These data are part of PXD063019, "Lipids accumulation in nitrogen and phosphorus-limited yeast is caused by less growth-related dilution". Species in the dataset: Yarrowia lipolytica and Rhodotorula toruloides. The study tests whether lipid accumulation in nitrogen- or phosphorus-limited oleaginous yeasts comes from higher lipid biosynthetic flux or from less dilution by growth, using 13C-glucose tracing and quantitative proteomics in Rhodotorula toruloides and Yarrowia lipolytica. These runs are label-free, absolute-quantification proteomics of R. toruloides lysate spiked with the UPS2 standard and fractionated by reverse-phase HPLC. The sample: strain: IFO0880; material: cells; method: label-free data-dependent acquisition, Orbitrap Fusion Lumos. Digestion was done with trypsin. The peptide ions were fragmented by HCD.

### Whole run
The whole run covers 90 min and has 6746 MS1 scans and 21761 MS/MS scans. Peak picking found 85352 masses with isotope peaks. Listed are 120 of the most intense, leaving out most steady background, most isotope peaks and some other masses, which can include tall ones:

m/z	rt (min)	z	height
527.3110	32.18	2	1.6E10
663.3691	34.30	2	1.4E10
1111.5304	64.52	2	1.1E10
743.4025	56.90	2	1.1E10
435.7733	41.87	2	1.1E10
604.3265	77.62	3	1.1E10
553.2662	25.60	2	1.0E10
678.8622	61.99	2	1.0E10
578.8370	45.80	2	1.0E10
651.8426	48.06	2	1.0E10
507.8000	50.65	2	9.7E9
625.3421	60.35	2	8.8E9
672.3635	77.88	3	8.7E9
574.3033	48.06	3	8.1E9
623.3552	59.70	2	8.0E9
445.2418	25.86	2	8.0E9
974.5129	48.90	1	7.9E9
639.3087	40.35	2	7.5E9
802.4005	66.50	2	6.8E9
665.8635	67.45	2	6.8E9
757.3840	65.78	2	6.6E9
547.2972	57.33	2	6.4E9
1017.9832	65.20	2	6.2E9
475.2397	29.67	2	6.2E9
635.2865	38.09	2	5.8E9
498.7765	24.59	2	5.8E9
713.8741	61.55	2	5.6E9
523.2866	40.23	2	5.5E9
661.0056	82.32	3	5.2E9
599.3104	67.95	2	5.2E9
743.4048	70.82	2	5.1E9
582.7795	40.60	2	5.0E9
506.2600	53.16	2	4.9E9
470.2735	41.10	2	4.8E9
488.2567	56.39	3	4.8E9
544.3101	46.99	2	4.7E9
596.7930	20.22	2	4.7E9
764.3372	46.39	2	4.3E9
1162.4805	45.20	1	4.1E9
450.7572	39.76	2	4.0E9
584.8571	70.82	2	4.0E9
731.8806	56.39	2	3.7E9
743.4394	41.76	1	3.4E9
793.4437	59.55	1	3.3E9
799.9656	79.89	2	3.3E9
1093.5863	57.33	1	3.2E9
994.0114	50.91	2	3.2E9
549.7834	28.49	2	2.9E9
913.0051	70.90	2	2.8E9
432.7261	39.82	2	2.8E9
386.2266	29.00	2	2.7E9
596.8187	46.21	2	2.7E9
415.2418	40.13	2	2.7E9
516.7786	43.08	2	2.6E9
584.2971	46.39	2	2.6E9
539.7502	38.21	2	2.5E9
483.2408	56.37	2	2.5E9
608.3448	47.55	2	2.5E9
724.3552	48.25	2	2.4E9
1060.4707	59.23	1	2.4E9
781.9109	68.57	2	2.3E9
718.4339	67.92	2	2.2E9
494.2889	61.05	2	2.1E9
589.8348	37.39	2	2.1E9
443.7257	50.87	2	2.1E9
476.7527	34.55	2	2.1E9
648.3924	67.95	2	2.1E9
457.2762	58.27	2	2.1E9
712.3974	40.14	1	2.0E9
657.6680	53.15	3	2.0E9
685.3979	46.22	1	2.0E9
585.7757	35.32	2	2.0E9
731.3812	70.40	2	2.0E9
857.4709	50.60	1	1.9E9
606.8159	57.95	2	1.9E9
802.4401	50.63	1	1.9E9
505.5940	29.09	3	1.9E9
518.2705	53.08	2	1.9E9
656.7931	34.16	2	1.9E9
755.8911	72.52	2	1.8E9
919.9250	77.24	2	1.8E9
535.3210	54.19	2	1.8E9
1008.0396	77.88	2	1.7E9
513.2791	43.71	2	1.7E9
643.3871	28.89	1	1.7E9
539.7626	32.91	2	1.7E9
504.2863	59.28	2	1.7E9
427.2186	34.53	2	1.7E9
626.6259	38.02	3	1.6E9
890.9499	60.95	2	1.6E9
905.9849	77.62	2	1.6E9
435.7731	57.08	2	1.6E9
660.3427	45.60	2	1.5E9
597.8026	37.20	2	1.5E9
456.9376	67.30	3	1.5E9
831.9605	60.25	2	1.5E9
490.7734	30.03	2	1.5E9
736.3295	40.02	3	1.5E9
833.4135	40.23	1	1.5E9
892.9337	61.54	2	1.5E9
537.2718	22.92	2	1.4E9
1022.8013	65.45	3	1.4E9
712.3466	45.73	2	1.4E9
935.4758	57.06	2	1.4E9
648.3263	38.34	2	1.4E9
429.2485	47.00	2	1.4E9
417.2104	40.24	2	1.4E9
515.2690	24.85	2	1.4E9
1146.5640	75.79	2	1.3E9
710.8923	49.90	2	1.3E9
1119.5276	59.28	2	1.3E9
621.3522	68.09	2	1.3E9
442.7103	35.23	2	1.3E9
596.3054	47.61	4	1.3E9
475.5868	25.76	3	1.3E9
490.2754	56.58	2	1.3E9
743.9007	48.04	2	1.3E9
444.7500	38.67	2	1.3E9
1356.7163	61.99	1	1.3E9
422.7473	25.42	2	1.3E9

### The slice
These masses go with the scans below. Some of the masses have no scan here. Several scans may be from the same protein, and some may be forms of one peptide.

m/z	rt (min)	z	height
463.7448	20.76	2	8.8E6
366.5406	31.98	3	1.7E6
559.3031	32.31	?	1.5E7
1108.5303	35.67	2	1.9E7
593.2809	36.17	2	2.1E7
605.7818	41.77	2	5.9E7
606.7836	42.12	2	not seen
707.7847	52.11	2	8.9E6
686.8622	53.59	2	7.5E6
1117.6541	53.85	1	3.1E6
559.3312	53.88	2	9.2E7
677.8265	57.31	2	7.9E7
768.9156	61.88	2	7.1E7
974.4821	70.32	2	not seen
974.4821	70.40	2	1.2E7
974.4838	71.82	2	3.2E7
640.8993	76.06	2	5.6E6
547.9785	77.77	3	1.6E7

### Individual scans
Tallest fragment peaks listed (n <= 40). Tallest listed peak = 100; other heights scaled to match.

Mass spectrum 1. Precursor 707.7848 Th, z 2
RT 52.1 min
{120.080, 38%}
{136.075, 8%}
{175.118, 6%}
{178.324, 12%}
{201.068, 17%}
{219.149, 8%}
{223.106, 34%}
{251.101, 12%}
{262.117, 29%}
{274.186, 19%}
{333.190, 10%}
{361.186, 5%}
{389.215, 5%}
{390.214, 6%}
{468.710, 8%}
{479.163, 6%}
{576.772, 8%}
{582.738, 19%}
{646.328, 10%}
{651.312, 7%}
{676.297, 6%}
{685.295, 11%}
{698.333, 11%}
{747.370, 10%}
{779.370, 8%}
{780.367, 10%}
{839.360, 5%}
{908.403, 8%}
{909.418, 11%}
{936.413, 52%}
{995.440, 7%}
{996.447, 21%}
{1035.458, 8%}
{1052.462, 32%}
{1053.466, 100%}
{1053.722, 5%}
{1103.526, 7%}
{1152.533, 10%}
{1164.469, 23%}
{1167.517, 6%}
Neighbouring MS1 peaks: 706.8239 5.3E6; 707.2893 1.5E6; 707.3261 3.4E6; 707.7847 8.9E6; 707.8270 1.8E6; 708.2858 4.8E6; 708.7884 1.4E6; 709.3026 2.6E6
Hits:
* SYC[Nethylmaleimide]PYC[Nethylmaleimide]TEAK	fairly high, 90%
Fragment assignments: {"immonium Y": 136.075, "a2": 223.106, "b2": 251.101, "y7^2+": 468.710, "b3": 479.163, "y8^2+": 582.738, "y5": 676.297, "y6": 839.360, "y7": 936.413, "y8": 1164.469}
Looks chimeric with: GGFVGSEQFDDVR (2+, m/z 706.82): y1 175.118, b3 262.117, y2 274.186, b4 361.186, y3 389.215, y5 651.312, y6 779.370, y8 995.440, y9 1052.462

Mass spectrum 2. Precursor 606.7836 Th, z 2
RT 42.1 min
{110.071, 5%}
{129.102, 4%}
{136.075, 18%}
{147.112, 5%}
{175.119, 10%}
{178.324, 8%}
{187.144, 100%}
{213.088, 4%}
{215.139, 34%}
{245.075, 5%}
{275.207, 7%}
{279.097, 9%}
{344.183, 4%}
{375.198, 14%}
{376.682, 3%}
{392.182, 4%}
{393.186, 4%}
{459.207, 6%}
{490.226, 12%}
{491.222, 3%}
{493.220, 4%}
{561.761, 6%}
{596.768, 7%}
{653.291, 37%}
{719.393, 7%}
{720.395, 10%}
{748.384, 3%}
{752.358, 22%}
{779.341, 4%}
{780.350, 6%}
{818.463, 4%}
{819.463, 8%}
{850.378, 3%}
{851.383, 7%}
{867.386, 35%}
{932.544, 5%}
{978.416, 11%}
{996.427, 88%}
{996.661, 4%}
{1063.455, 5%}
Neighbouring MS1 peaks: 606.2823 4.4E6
Hits:
* TLEDVYDAER at M+2	high, 99%
Fragment assignments: {"immonium Y": 136.075, "y1": 175.119, "a2": 187.144, "b2": 215.139, "ED internal": 245.075, "YD internal": 279.097, "b3": 344.183, "y3": 375.198, "y6^2+": 376.682, "b4": 459.207, "y4": 490.226, "y5": 653.291, "y6": 752.358, "y7": 867.386, "y8-H2O": 978.416, "y8": 996.427}

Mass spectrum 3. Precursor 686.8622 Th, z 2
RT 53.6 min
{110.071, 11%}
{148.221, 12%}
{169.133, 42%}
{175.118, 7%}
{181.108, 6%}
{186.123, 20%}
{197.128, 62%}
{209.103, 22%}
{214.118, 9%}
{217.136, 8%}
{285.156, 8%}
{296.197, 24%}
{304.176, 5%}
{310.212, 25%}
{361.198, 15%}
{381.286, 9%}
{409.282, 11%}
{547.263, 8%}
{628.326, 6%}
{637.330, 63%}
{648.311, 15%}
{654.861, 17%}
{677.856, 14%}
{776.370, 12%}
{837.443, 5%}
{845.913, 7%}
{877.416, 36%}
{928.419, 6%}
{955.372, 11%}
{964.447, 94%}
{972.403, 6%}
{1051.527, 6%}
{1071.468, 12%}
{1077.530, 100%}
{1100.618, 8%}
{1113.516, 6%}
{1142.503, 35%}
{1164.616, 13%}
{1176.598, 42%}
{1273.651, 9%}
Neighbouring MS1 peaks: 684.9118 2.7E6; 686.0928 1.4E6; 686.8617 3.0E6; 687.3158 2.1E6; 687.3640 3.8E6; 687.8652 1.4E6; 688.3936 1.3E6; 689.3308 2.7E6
Hits:
* VPVLSTQTGEWR	high, 99%
Fragment assignments: {"a2": 169.133, "y1": 175.118, "b2": 197.128, "b3": 296.197, "PVL internal": 310.212, "y2": 361.198, "a4": 381.286, "b4": 409.282, "y4": 547.263, "y11-H2O^2+": 628.326, "y11^2+": 637.330, "y5": 648.311, "prec-H2O^2+": 677.856, "y6": 776.370, "y7": 877.416, "y8": 964.447, "y9": 1077.530, "y10": 1176.598, "y11": 1273.651}

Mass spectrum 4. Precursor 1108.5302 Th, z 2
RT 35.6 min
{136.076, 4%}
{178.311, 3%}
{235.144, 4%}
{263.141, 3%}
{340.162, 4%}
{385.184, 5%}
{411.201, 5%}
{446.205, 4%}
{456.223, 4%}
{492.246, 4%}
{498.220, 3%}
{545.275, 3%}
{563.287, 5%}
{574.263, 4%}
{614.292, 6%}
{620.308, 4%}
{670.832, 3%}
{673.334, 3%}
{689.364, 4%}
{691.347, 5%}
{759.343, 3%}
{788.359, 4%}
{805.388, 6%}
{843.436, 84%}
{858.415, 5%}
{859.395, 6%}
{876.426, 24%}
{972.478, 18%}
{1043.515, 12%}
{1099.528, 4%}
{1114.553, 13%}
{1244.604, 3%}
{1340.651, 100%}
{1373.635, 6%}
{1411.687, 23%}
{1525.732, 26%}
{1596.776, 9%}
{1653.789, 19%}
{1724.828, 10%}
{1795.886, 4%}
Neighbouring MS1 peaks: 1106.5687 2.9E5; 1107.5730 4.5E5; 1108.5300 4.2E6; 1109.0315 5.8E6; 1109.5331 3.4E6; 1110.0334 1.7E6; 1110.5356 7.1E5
Hits:
* YVSAAAGANAPEAAEPGPSSTAAR	high, 99%
Fragment assignments: {"immonium Y": 136.076, "a2": 235.144, "b2": 263.141, "b5": 492.246, "PEAAE internal": 498.220, "b6-H2O": 545.275, "b6": 563.287, "b7": 620.308, "y14^2+": 670.832, "b8-H2O": 673.334, "y7": 689.364, "b8": 691.347, "b9-NH3": 788.359, "b9": 805.388, "y9": 843.436, "b10-H2O": 858.415, "b10-NH3": 859.395, "b10": 876.426, "y10": 972.478, "y11": 1043.515, "prec-H2O^2+": 1099.528, "y12": 1114.553, "b14": 1244.604, "y14": 1340.651, "b15": 1373.635, "y15": 1411.687, "y16": 1525.732, "y17": 1596.776, "y18": 1653.789, "y19": 1724.828, "y20": 1795.886}

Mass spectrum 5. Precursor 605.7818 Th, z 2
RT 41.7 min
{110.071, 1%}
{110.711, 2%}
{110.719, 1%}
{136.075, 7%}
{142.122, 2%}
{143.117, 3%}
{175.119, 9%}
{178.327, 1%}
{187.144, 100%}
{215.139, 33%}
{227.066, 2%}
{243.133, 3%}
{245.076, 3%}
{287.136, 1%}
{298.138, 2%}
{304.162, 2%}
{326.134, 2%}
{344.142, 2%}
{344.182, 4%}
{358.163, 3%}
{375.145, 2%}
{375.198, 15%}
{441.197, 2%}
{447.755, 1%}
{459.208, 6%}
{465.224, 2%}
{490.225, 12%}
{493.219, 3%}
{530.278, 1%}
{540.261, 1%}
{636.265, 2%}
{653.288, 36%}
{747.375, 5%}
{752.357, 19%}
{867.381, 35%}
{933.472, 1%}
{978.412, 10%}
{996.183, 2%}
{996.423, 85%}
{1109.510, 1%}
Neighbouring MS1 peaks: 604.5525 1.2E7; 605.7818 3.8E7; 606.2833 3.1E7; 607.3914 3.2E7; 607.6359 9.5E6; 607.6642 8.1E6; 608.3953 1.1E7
Hits:
* TLEDVYDAER	high, 99%
Fragment assignments: {"immonium Y": 136.075, "y1": 175.119, "a2": 187.144, "b2": 215.139, "ED-H2O internal": 227.066, "LE internal": 243.133, "ED internal": 245.076, "y2-NH3": 287.136, "y2": 304.162, "b3": 344.182, "LED internal": 358.163, "y3": 375.198, "b4-H2O": 441.197, "b4": 459.208, "y4": 490.225, "b5-H2O": 540.261, "y5-NH3": 636.265, "y5": 653.288, "y6": 752.357, "y7": 867.381, "y8-H2O": 978.412, "y8": 996.423, "y9": 1109.510}

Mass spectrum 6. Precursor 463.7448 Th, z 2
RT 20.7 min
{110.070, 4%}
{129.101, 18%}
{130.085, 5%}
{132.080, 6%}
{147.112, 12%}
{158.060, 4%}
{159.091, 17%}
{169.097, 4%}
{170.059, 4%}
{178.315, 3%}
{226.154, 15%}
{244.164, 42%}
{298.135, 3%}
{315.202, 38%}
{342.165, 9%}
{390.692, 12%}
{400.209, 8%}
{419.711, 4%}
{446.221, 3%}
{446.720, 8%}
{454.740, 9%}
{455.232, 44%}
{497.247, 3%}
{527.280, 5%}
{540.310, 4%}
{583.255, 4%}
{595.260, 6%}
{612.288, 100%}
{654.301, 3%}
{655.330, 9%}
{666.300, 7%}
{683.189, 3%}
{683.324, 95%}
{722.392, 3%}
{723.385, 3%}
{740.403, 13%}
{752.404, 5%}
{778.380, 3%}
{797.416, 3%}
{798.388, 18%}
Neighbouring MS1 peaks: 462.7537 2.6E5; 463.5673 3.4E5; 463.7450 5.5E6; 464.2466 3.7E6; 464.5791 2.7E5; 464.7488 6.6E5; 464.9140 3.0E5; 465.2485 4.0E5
Hits:
* WGRPDAPK	high, 99%
Fragment assignments: {"y1-H2O": 129.101, "y1-NH3": 130.085, "y1": 147.112, "immonium W": 159.091, "AP internal": 169.097, "y2-H2O": 226.154, "y2": 244.164, "b5-NH3^2+": 298.135, "y3": 315.202, "b6^2+": 342.165, "b7^2+": 390.692, "b3": 400.209, "prec-H2O^2+": 454.740, "prec-NH3^2+": 455.232, "y5": 527.280, "b5-NH3": 595.260, "b5": 612.288, "a6": 655.330, "b6-NH3": 666.300, "b6": 683.324, "y7-H2O": 722.392, "y7": 740.403}

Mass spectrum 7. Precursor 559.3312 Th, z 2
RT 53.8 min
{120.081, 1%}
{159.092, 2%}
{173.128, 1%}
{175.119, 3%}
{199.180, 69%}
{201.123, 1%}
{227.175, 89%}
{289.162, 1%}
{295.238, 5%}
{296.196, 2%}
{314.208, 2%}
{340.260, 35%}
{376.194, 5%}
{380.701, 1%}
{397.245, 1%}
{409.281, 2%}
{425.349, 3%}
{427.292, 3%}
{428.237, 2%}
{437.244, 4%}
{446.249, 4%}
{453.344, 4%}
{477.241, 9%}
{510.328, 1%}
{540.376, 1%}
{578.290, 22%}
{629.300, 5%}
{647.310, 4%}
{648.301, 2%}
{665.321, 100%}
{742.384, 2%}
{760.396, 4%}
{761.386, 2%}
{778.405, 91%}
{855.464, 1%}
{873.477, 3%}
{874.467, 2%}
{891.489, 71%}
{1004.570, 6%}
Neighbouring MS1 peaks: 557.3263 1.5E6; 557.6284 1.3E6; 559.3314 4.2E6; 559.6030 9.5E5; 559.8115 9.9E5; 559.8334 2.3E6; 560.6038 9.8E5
Hits:
* LLILSTTSNR	high, 99%
Fragment assignments: {"LS-CO internal": 173.128, "y1": 175.119, "a2": 199.180, "LS internal": 201.123, "b2": 227.175, "y2": 289.162, "ILS-H2O internal": 296.196, "ILS internal": 314.208, "b3": 340.260, "y3": 376.194, "y7-H2O^2+": 380.701, "a4": 425.349, "LILS internal": 427.292, "y8-H2O^2+": 437.244, "y8^2+": 446.249, "b4": 453.344, "y4": 477.241, "b5": 540.376, "y5": 578.290, "y6-H2O": 647.310, "y6-NH3": 648.301, "y6": 665.321, "y7-H2O": 760.396, "y7-NH3": 761.386, "y7": 778.405, "y8-H2O": 873.477, "y8-NH3": 874.467, "y8": 891.489, "y9": 1004.570}

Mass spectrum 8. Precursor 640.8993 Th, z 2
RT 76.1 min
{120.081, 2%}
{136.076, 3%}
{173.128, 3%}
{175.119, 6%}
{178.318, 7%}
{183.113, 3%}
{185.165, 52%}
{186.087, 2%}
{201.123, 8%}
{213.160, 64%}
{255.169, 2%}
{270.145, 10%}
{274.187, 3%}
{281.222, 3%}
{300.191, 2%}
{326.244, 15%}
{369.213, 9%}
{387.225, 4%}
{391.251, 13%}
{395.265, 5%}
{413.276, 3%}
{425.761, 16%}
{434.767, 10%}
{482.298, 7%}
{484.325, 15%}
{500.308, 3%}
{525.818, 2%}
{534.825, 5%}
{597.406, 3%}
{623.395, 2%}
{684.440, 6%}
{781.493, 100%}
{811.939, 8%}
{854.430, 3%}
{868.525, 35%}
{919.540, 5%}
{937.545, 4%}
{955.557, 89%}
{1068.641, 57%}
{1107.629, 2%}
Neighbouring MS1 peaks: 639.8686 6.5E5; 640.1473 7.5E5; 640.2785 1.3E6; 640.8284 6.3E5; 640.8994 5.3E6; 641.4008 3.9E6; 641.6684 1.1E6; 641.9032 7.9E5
Hits:
* LVISSPSLPVLR	high, 99%
Fragment assignments: {"IS-CO internal": 173.128, "y1": 175.119, "IS-H2O internal": 183.113, "a2": 185.165, "IS internal": 201.123, "b2": 213.160, "VIS internal": 300.191, "b3": 326.244, "VISS internal": 387.225, "y7^2+": 391.251, "b4-H2O": 395.265, "b4": 413.276, "y8-H2O^2+": 425.761, "y8^2+": 434.767, "b5-H2O": 482.298, "y4": 484.325, "b5": 500.308, "y10-H2O^2+": 525.818, "y10^2+": 534.825, "y5": 597.406, "y6": 684.440, "y7": 781.493, "y8": 868.525, "y9-H2O": 937.545, "y9": 955.557, "y10": 1068.641}

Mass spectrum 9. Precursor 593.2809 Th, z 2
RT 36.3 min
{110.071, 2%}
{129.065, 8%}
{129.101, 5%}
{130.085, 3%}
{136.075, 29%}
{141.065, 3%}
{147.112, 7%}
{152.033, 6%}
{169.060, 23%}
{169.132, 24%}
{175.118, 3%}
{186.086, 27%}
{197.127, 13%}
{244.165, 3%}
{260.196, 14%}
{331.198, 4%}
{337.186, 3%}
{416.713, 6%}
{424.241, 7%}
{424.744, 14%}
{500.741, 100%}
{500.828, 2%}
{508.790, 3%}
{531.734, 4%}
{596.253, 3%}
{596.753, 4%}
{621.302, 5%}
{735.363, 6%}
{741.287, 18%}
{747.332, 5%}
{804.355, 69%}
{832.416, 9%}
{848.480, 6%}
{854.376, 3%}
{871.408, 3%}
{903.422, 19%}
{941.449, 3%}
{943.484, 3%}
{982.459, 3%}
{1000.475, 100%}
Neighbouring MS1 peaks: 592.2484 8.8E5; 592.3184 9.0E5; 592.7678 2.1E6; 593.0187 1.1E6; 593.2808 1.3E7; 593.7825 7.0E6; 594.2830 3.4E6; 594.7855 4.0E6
Hits:
* GQPVGGC[Nethylmaleimide]SDLK	high, 99%
Fragment assignments: {"y1-H2O": 129.101, "y1-NH3": 130.085, "y1": 147.112, "b2-NH3": 169.060, "PV-CO internal": 169.132, "b2": 186.086, "PV internal": 197.127, "y2": 260.196, "y9^2+": 500.741, "y6": 747.332, "y7": 804.355, "y8": 903.422, "y9-H2O": 982.459, "y9": 1000.475}

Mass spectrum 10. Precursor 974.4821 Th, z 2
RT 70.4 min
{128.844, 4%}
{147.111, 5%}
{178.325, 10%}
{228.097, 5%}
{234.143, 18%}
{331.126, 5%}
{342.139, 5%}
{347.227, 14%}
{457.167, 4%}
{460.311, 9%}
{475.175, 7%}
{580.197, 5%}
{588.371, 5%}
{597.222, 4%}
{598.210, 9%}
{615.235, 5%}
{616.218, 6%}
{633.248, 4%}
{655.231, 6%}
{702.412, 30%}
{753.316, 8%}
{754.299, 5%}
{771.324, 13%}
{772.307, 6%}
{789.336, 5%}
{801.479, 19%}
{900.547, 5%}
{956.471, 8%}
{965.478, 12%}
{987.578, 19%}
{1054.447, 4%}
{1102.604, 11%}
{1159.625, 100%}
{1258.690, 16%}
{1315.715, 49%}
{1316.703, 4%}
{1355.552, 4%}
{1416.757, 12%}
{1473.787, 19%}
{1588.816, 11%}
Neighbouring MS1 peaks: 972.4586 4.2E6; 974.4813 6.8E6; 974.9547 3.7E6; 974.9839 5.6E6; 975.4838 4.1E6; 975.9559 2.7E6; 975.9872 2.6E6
Hits:
* GSTNN[Deamidated]GTGVGDSVVNQLLSK	high, 99%
Fragment assignments: {"y1": 147.111, "b3-H2O": 228.097, "y2": 234.143, "TNN[Deamidated] internal": 331.126, "b4-H2O": 342.139, "y3": 347.227, "b5-H2O": 457.167, "y4": 460.311, "b5": 475.175, "y5": 588.371, "b7-H2O": 615.235, "b7-NH3": 616.218, "b7": 633.248, "y6": 702.412, "b9-H2O": 771.324, "b9-NH3": 772.307, "b9": 789.336, "y7": 801.479, "y8": 900.547, "prec-H2O^2+": 965.478, "y9": 987.578, "y10": 1102.604, "y11": 1159.625, "y12": 1258.690, "y13": 1315.715, "y14": 1416.757, "y15": 1473.787, "y16": 1588.816}

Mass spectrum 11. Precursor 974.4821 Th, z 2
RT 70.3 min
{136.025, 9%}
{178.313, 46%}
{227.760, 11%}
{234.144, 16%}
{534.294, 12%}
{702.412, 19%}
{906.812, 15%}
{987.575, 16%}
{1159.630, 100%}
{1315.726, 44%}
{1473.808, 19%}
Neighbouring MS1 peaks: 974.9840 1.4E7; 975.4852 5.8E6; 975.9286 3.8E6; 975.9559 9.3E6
Same precursor as scan 10 and at about the same time. Shared peaks include that scan's y2, y6, y9, y11, y13 and y15.
Hits:
* GSTNN[Deamidated]GTGVGDSVVNQLLSK	medium, 70%
* GSTN[Deamidated]NGTGVGDSVVNQLLSK	very low, 15%
Fragment assignments for the leading candidate: {"y2": 234.144, "y6": 702.412, "y9": 987.575, "y11": 1159.630, "y13": 1315.726, "y15": 1473.808}

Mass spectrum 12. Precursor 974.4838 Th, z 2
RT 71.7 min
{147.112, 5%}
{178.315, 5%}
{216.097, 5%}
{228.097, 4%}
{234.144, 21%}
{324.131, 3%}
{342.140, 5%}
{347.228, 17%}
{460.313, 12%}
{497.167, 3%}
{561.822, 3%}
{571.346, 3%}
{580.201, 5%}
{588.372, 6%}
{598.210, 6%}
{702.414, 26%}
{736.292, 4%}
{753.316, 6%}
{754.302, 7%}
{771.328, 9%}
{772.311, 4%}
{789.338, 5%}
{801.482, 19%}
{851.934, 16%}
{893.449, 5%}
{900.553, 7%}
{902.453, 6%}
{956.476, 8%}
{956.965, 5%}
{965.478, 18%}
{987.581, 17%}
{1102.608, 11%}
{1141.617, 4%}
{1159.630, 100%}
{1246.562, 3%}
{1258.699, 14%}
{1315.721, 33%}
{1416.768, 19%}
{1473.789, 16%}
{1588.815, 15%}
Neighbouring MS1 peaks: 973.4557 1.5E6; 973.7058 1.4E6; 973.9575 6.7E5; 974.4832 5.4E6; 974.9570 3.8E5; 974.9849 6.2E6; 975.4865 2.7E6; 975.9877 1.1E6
Same precursor as scan 10. Shared peaks include that scan's y9, y10, y11, y12, y13, y14, y15 and y16.
Hits:
* GSTNN[Deamidated]GTGVGDSVVNQLLSK	high, 99%
Fragment assignments: {"y1": 147.112, "TN internal": 216.097, "b3-H2O": 228.097, "y2": 234.144, "b4-H2O": 342.140, "y3": 347.228, "y4": 460.313, "y5-NH3": 571.346, "y5": 588.372, "y6": 702.414, "b9-H2O": 771.328, "b9-NH3": 772.311, "b9": 789.338, "y7": 801.482, "y17^2+": 851.934, "y18-H2O^2+": 893.449, "y8": 900.553, "y18^2+": 902.453, "prec-H2O^2+": 965.478, "y9": 987.581, "y10": 1102.608, "y11-H2O": 1141.617, "y11": 1159.630, "b14": 1246.562, "y12": 1258.699, "y13": 1315.721, "y14": 1416.768, "y15": 1473.789, "y16": 1588.815}

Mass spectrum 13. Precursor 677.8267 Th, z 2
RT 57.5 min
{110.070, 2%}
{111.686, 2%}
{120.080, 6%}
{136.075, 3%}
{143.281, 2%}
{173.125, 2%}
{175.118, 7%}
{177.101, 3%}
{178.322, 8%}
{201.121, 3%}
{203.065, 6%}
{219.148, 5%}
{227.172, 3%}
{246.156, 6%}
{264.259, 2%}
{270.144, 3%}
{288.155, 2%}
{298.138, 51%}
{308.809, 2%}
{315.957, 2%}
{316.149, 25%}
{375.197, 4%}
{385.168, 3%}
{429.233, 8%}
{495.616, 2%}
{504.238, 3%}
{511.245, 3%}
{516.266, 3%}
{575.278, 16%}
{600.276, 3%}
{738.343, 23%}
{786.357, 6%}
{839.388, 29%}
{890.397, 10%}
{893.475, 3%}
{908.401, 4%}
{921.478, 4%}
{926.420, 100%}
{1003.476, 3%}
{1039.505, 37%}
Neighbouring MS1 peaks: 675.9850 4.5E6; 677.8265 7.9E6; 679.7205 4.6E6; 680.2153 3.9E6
Hits:
* DSLLSTYAEEAR	high, 99%
Fragment assignments: {"immonium Y": 136.075, "y1": 175.118, "SL internal": 201.121, "b2": 203.065, "y2": 246.156, "a3": 288.155, "b3-H2O": 298.138, "b3": 316.149, "y3": 375.197, "b4": 429.233, "y4": 504.238, "y9-H2O^2+": 511.245, "b5": 516.266, "y5": 575.278, "y6": 738.343, "y7": 839.388, "y8-H2O": 908.401, "y8": 926.420, "y9": 1039.505}

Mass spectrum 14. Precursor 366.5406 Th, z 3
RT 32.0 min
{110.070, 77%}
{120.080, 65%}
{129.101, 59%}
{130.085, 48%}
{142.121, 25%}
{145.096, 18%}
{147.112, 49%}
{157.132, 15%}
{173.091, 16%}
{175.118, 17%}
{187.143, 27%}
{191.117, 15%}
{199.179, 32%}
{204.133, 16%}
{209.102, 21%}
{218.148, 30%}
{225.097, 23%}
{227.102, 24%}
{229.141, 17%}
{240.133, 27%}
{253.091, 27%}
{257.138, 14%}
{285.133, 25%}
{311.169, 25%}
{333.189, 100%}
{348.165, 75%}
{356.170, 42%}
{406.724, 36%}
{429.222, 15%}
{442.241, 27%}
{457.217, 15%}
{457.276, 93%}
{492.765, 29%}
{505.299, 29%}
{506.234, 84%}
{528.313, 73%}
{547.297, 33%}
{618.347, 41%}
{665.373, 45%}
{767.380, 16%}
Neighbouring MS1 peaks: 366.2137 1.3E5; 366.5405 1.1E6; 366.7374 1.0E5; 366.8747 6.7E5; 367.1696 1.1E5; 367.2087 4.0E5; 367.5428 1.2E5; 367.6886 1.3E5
Hits:
* LTAFHAPAAAK	high, 99%
Fragment assignments: {"immonium H": 110.070, "immonium F": 120.080, "y1-H2O": 129.101, "y1-NH3": 130.085, "y3^2+": 145.096, "y1": 147.112, "TA internal": 173.091, "a2": 187.143, "HA internal": 209.102, "y2": 218.148, "y5^2+": 229.141, "APA internal": 240.133, "FH-CO internal": 257.138, "FH internal": 285.133, "APAA internal": 311.169, "y7^2+": 333.189, "AFH internal": 356.170, "y8^2+": 406.724, "y9^2+": 442.241, "TAFH internal": 457.217, "y5": 457.276, "y10^2+": 492.765, "y6": 528.313, "y7": 665.373}

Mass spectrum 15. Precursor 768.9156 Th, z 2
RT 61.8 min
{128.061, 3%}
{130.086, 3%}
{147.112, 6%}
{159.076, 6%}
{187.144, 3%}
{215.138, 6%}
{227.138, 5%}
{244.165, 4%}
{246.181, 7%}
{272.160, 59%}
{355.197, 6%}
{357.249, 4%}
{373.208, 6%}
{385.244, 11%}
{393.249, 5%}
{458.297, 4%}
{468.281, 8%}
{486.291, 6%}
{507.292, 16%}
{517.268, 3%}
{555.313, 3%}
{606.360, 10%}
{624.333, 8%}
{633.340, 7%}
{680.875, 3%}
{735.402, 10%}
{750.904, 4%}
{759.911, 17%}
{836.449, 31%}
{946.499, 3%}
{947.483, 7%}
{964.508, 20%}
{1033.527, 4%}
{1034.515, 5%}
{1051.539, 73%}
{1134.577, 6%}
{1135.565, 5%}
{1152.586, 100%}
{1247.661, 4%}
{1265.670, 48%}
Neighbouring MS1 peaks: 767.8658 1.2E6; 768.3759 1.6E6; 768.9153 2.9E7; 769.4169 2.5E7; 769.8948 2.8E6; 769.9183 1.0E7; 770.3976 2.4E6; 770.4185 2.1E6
Hits:
* TGILTSQTEVNFVK	high, 99%
Fragment assignments: {"y1-NH3": 130.086, "y1": 147.112, "b2": 159.076, "LT-CO internal": 187.144, "LT internal": 215.138, "a3": 244.165, "y2": 246.181, "b3": 272.160, "a4": 357.249, "b4": 385.244, "y3": 393.249, "a5": 458.297, "b5-H2O": 468.281, "b5": 486.291, "y4": 507.292, "y9-H2O^2+": 517.268, "b6-H2O": 555.313, "y5": 606.360, "y11-H2O^2+": 624.333, "y11^2+": 633.340, "y12-H2O^2+": 680.875, "y6": 735.402, "prec-H2O^2+": 759.911, "y7": 836.449, "y8-H2O": 946.499, "y8-NH3": 947.483, "y8": 964.508, "y9-H2O": 1033.527, "y9-NH3": 1034.515, "y9": 1051.539, "y10-H2O": 1134.577, "y10-NH3": 1135.565, "y10": 1152.586, "y11-H2O": 1247.661, "y11": 1265.670}

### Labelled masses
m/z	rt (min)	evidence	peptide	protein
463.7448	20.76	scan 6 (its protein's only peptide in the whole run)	WGRPDAPK	DNA polymerase (A0A511K7V3) (or a close relative) (rests on one peptide)
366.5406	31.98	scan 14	LTAFHAPAAAK	Adenine DNA glycosylase (A0A0K3CG95)
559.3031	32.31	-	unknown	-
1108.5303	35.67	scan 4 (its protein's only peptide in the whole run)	YVSAAAGANAPEAAEPGPSSTAAR	BY PROTMAP: gi|647397374|emb|CDR40350.1| RHTO0S05e02102g1_1 [Rhodosporidium toruloides] (A0A0K3CGJ1) (rests on one peptide)
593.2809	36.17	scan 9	GQPVGGC[Nethylmaleimide]SDLK	RHTO0S04e02674g1_1 (A0A061AWU8)
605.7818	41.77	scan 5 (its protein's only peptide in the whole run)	TLEDVYDAER	Serine/threonine-protein kinase RIO1 (A0A0K3CM95) (rests on one peptide)
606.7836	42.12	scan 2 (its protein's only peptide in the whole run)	TLEDVYDAER at M+2	Serine/threonine-protein kinase RIO1 (A0A0K3CM95) (rests on one peptide)
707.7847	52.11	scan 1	SYC[Nethylmaleimide]PYC[Nethylmaleimide]TEAK	RHTO0S04e02674g1_1 (A0A061AWU8)
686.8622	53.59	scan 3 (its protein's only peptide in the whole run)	VPVLSTQTGEWR	Uncharacterized protein (A0A0K3C5V5) (rests on one peptide)
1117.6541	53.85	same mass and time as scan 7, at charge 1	LLILSTTSNR	Vesicular-fusion protein SEC18 (A0A0K3CPB9)
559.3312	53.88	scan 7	LLILSTTSNR	Vesicular-fusion protein SEC18 (A0A0K3CPB9)
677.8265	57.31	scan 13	DSLLSTYAEEAR	BY PROTMAP: gi|472585369|gb|EMS22923.1| Bromodomain-containing protein [Rhodosporidium toruloides NP11] gi|647399521|emb|CDR44368.1| RHTO0S09e03158g1_1 [Rhodosporidium toruloides] (A0A0K3CMC7)
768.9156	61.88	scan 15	TGILTSQTEVNFVK	Vesicular-fusion protein SEC18 (A0A0K3CPB9)
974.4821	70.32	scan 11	GSTNN[Deamidated]GTGVGDSVVNQLLSK (uncertain)	Vesicular-fusion protein SEC18 (A0A0K3CPB9)
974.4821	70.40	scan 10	GSTNN[Deamidated]GTGVGDSVVNQLLSK	Vesicular-fusion protein SEC18 (A0A0K3CPB9)
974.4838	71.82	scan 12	GSTNN[Deamidated]GTGVGDSVVNQLLSK	Vesicular-fusion protein SEC18 (A0A0K3CPB9)
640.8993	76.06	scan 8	LVISSPSLPVLR	Adenine DNA glycosylase (A0A0K3CG95)
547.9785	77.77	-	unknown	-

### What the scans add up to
- Scans 1 and 9: 2 peptides of RHTO0S04e02674g1_1 (RHTO0S_04e02674g, A0A061AWU8). These scans cover residues 47-56 and 104-114 of its 127 residues.
- Scans 7, 10, 11, 12 and 15: 3 peptides of Vesicular-fusion protein SEC18 (FGENESH: predicted gene_17.193, A0A0K3CPB9). These scans cover residues 244-257, 407-426 and 707-716 of its 821 residues.
- Scans 8 and 14: 2 peptides of Adenine DNA glycosylase (FGENESH: predicted gene_3.528, A0A0K3CG95). These scans cover residues 246-256 and 509-520 of its 666 residues.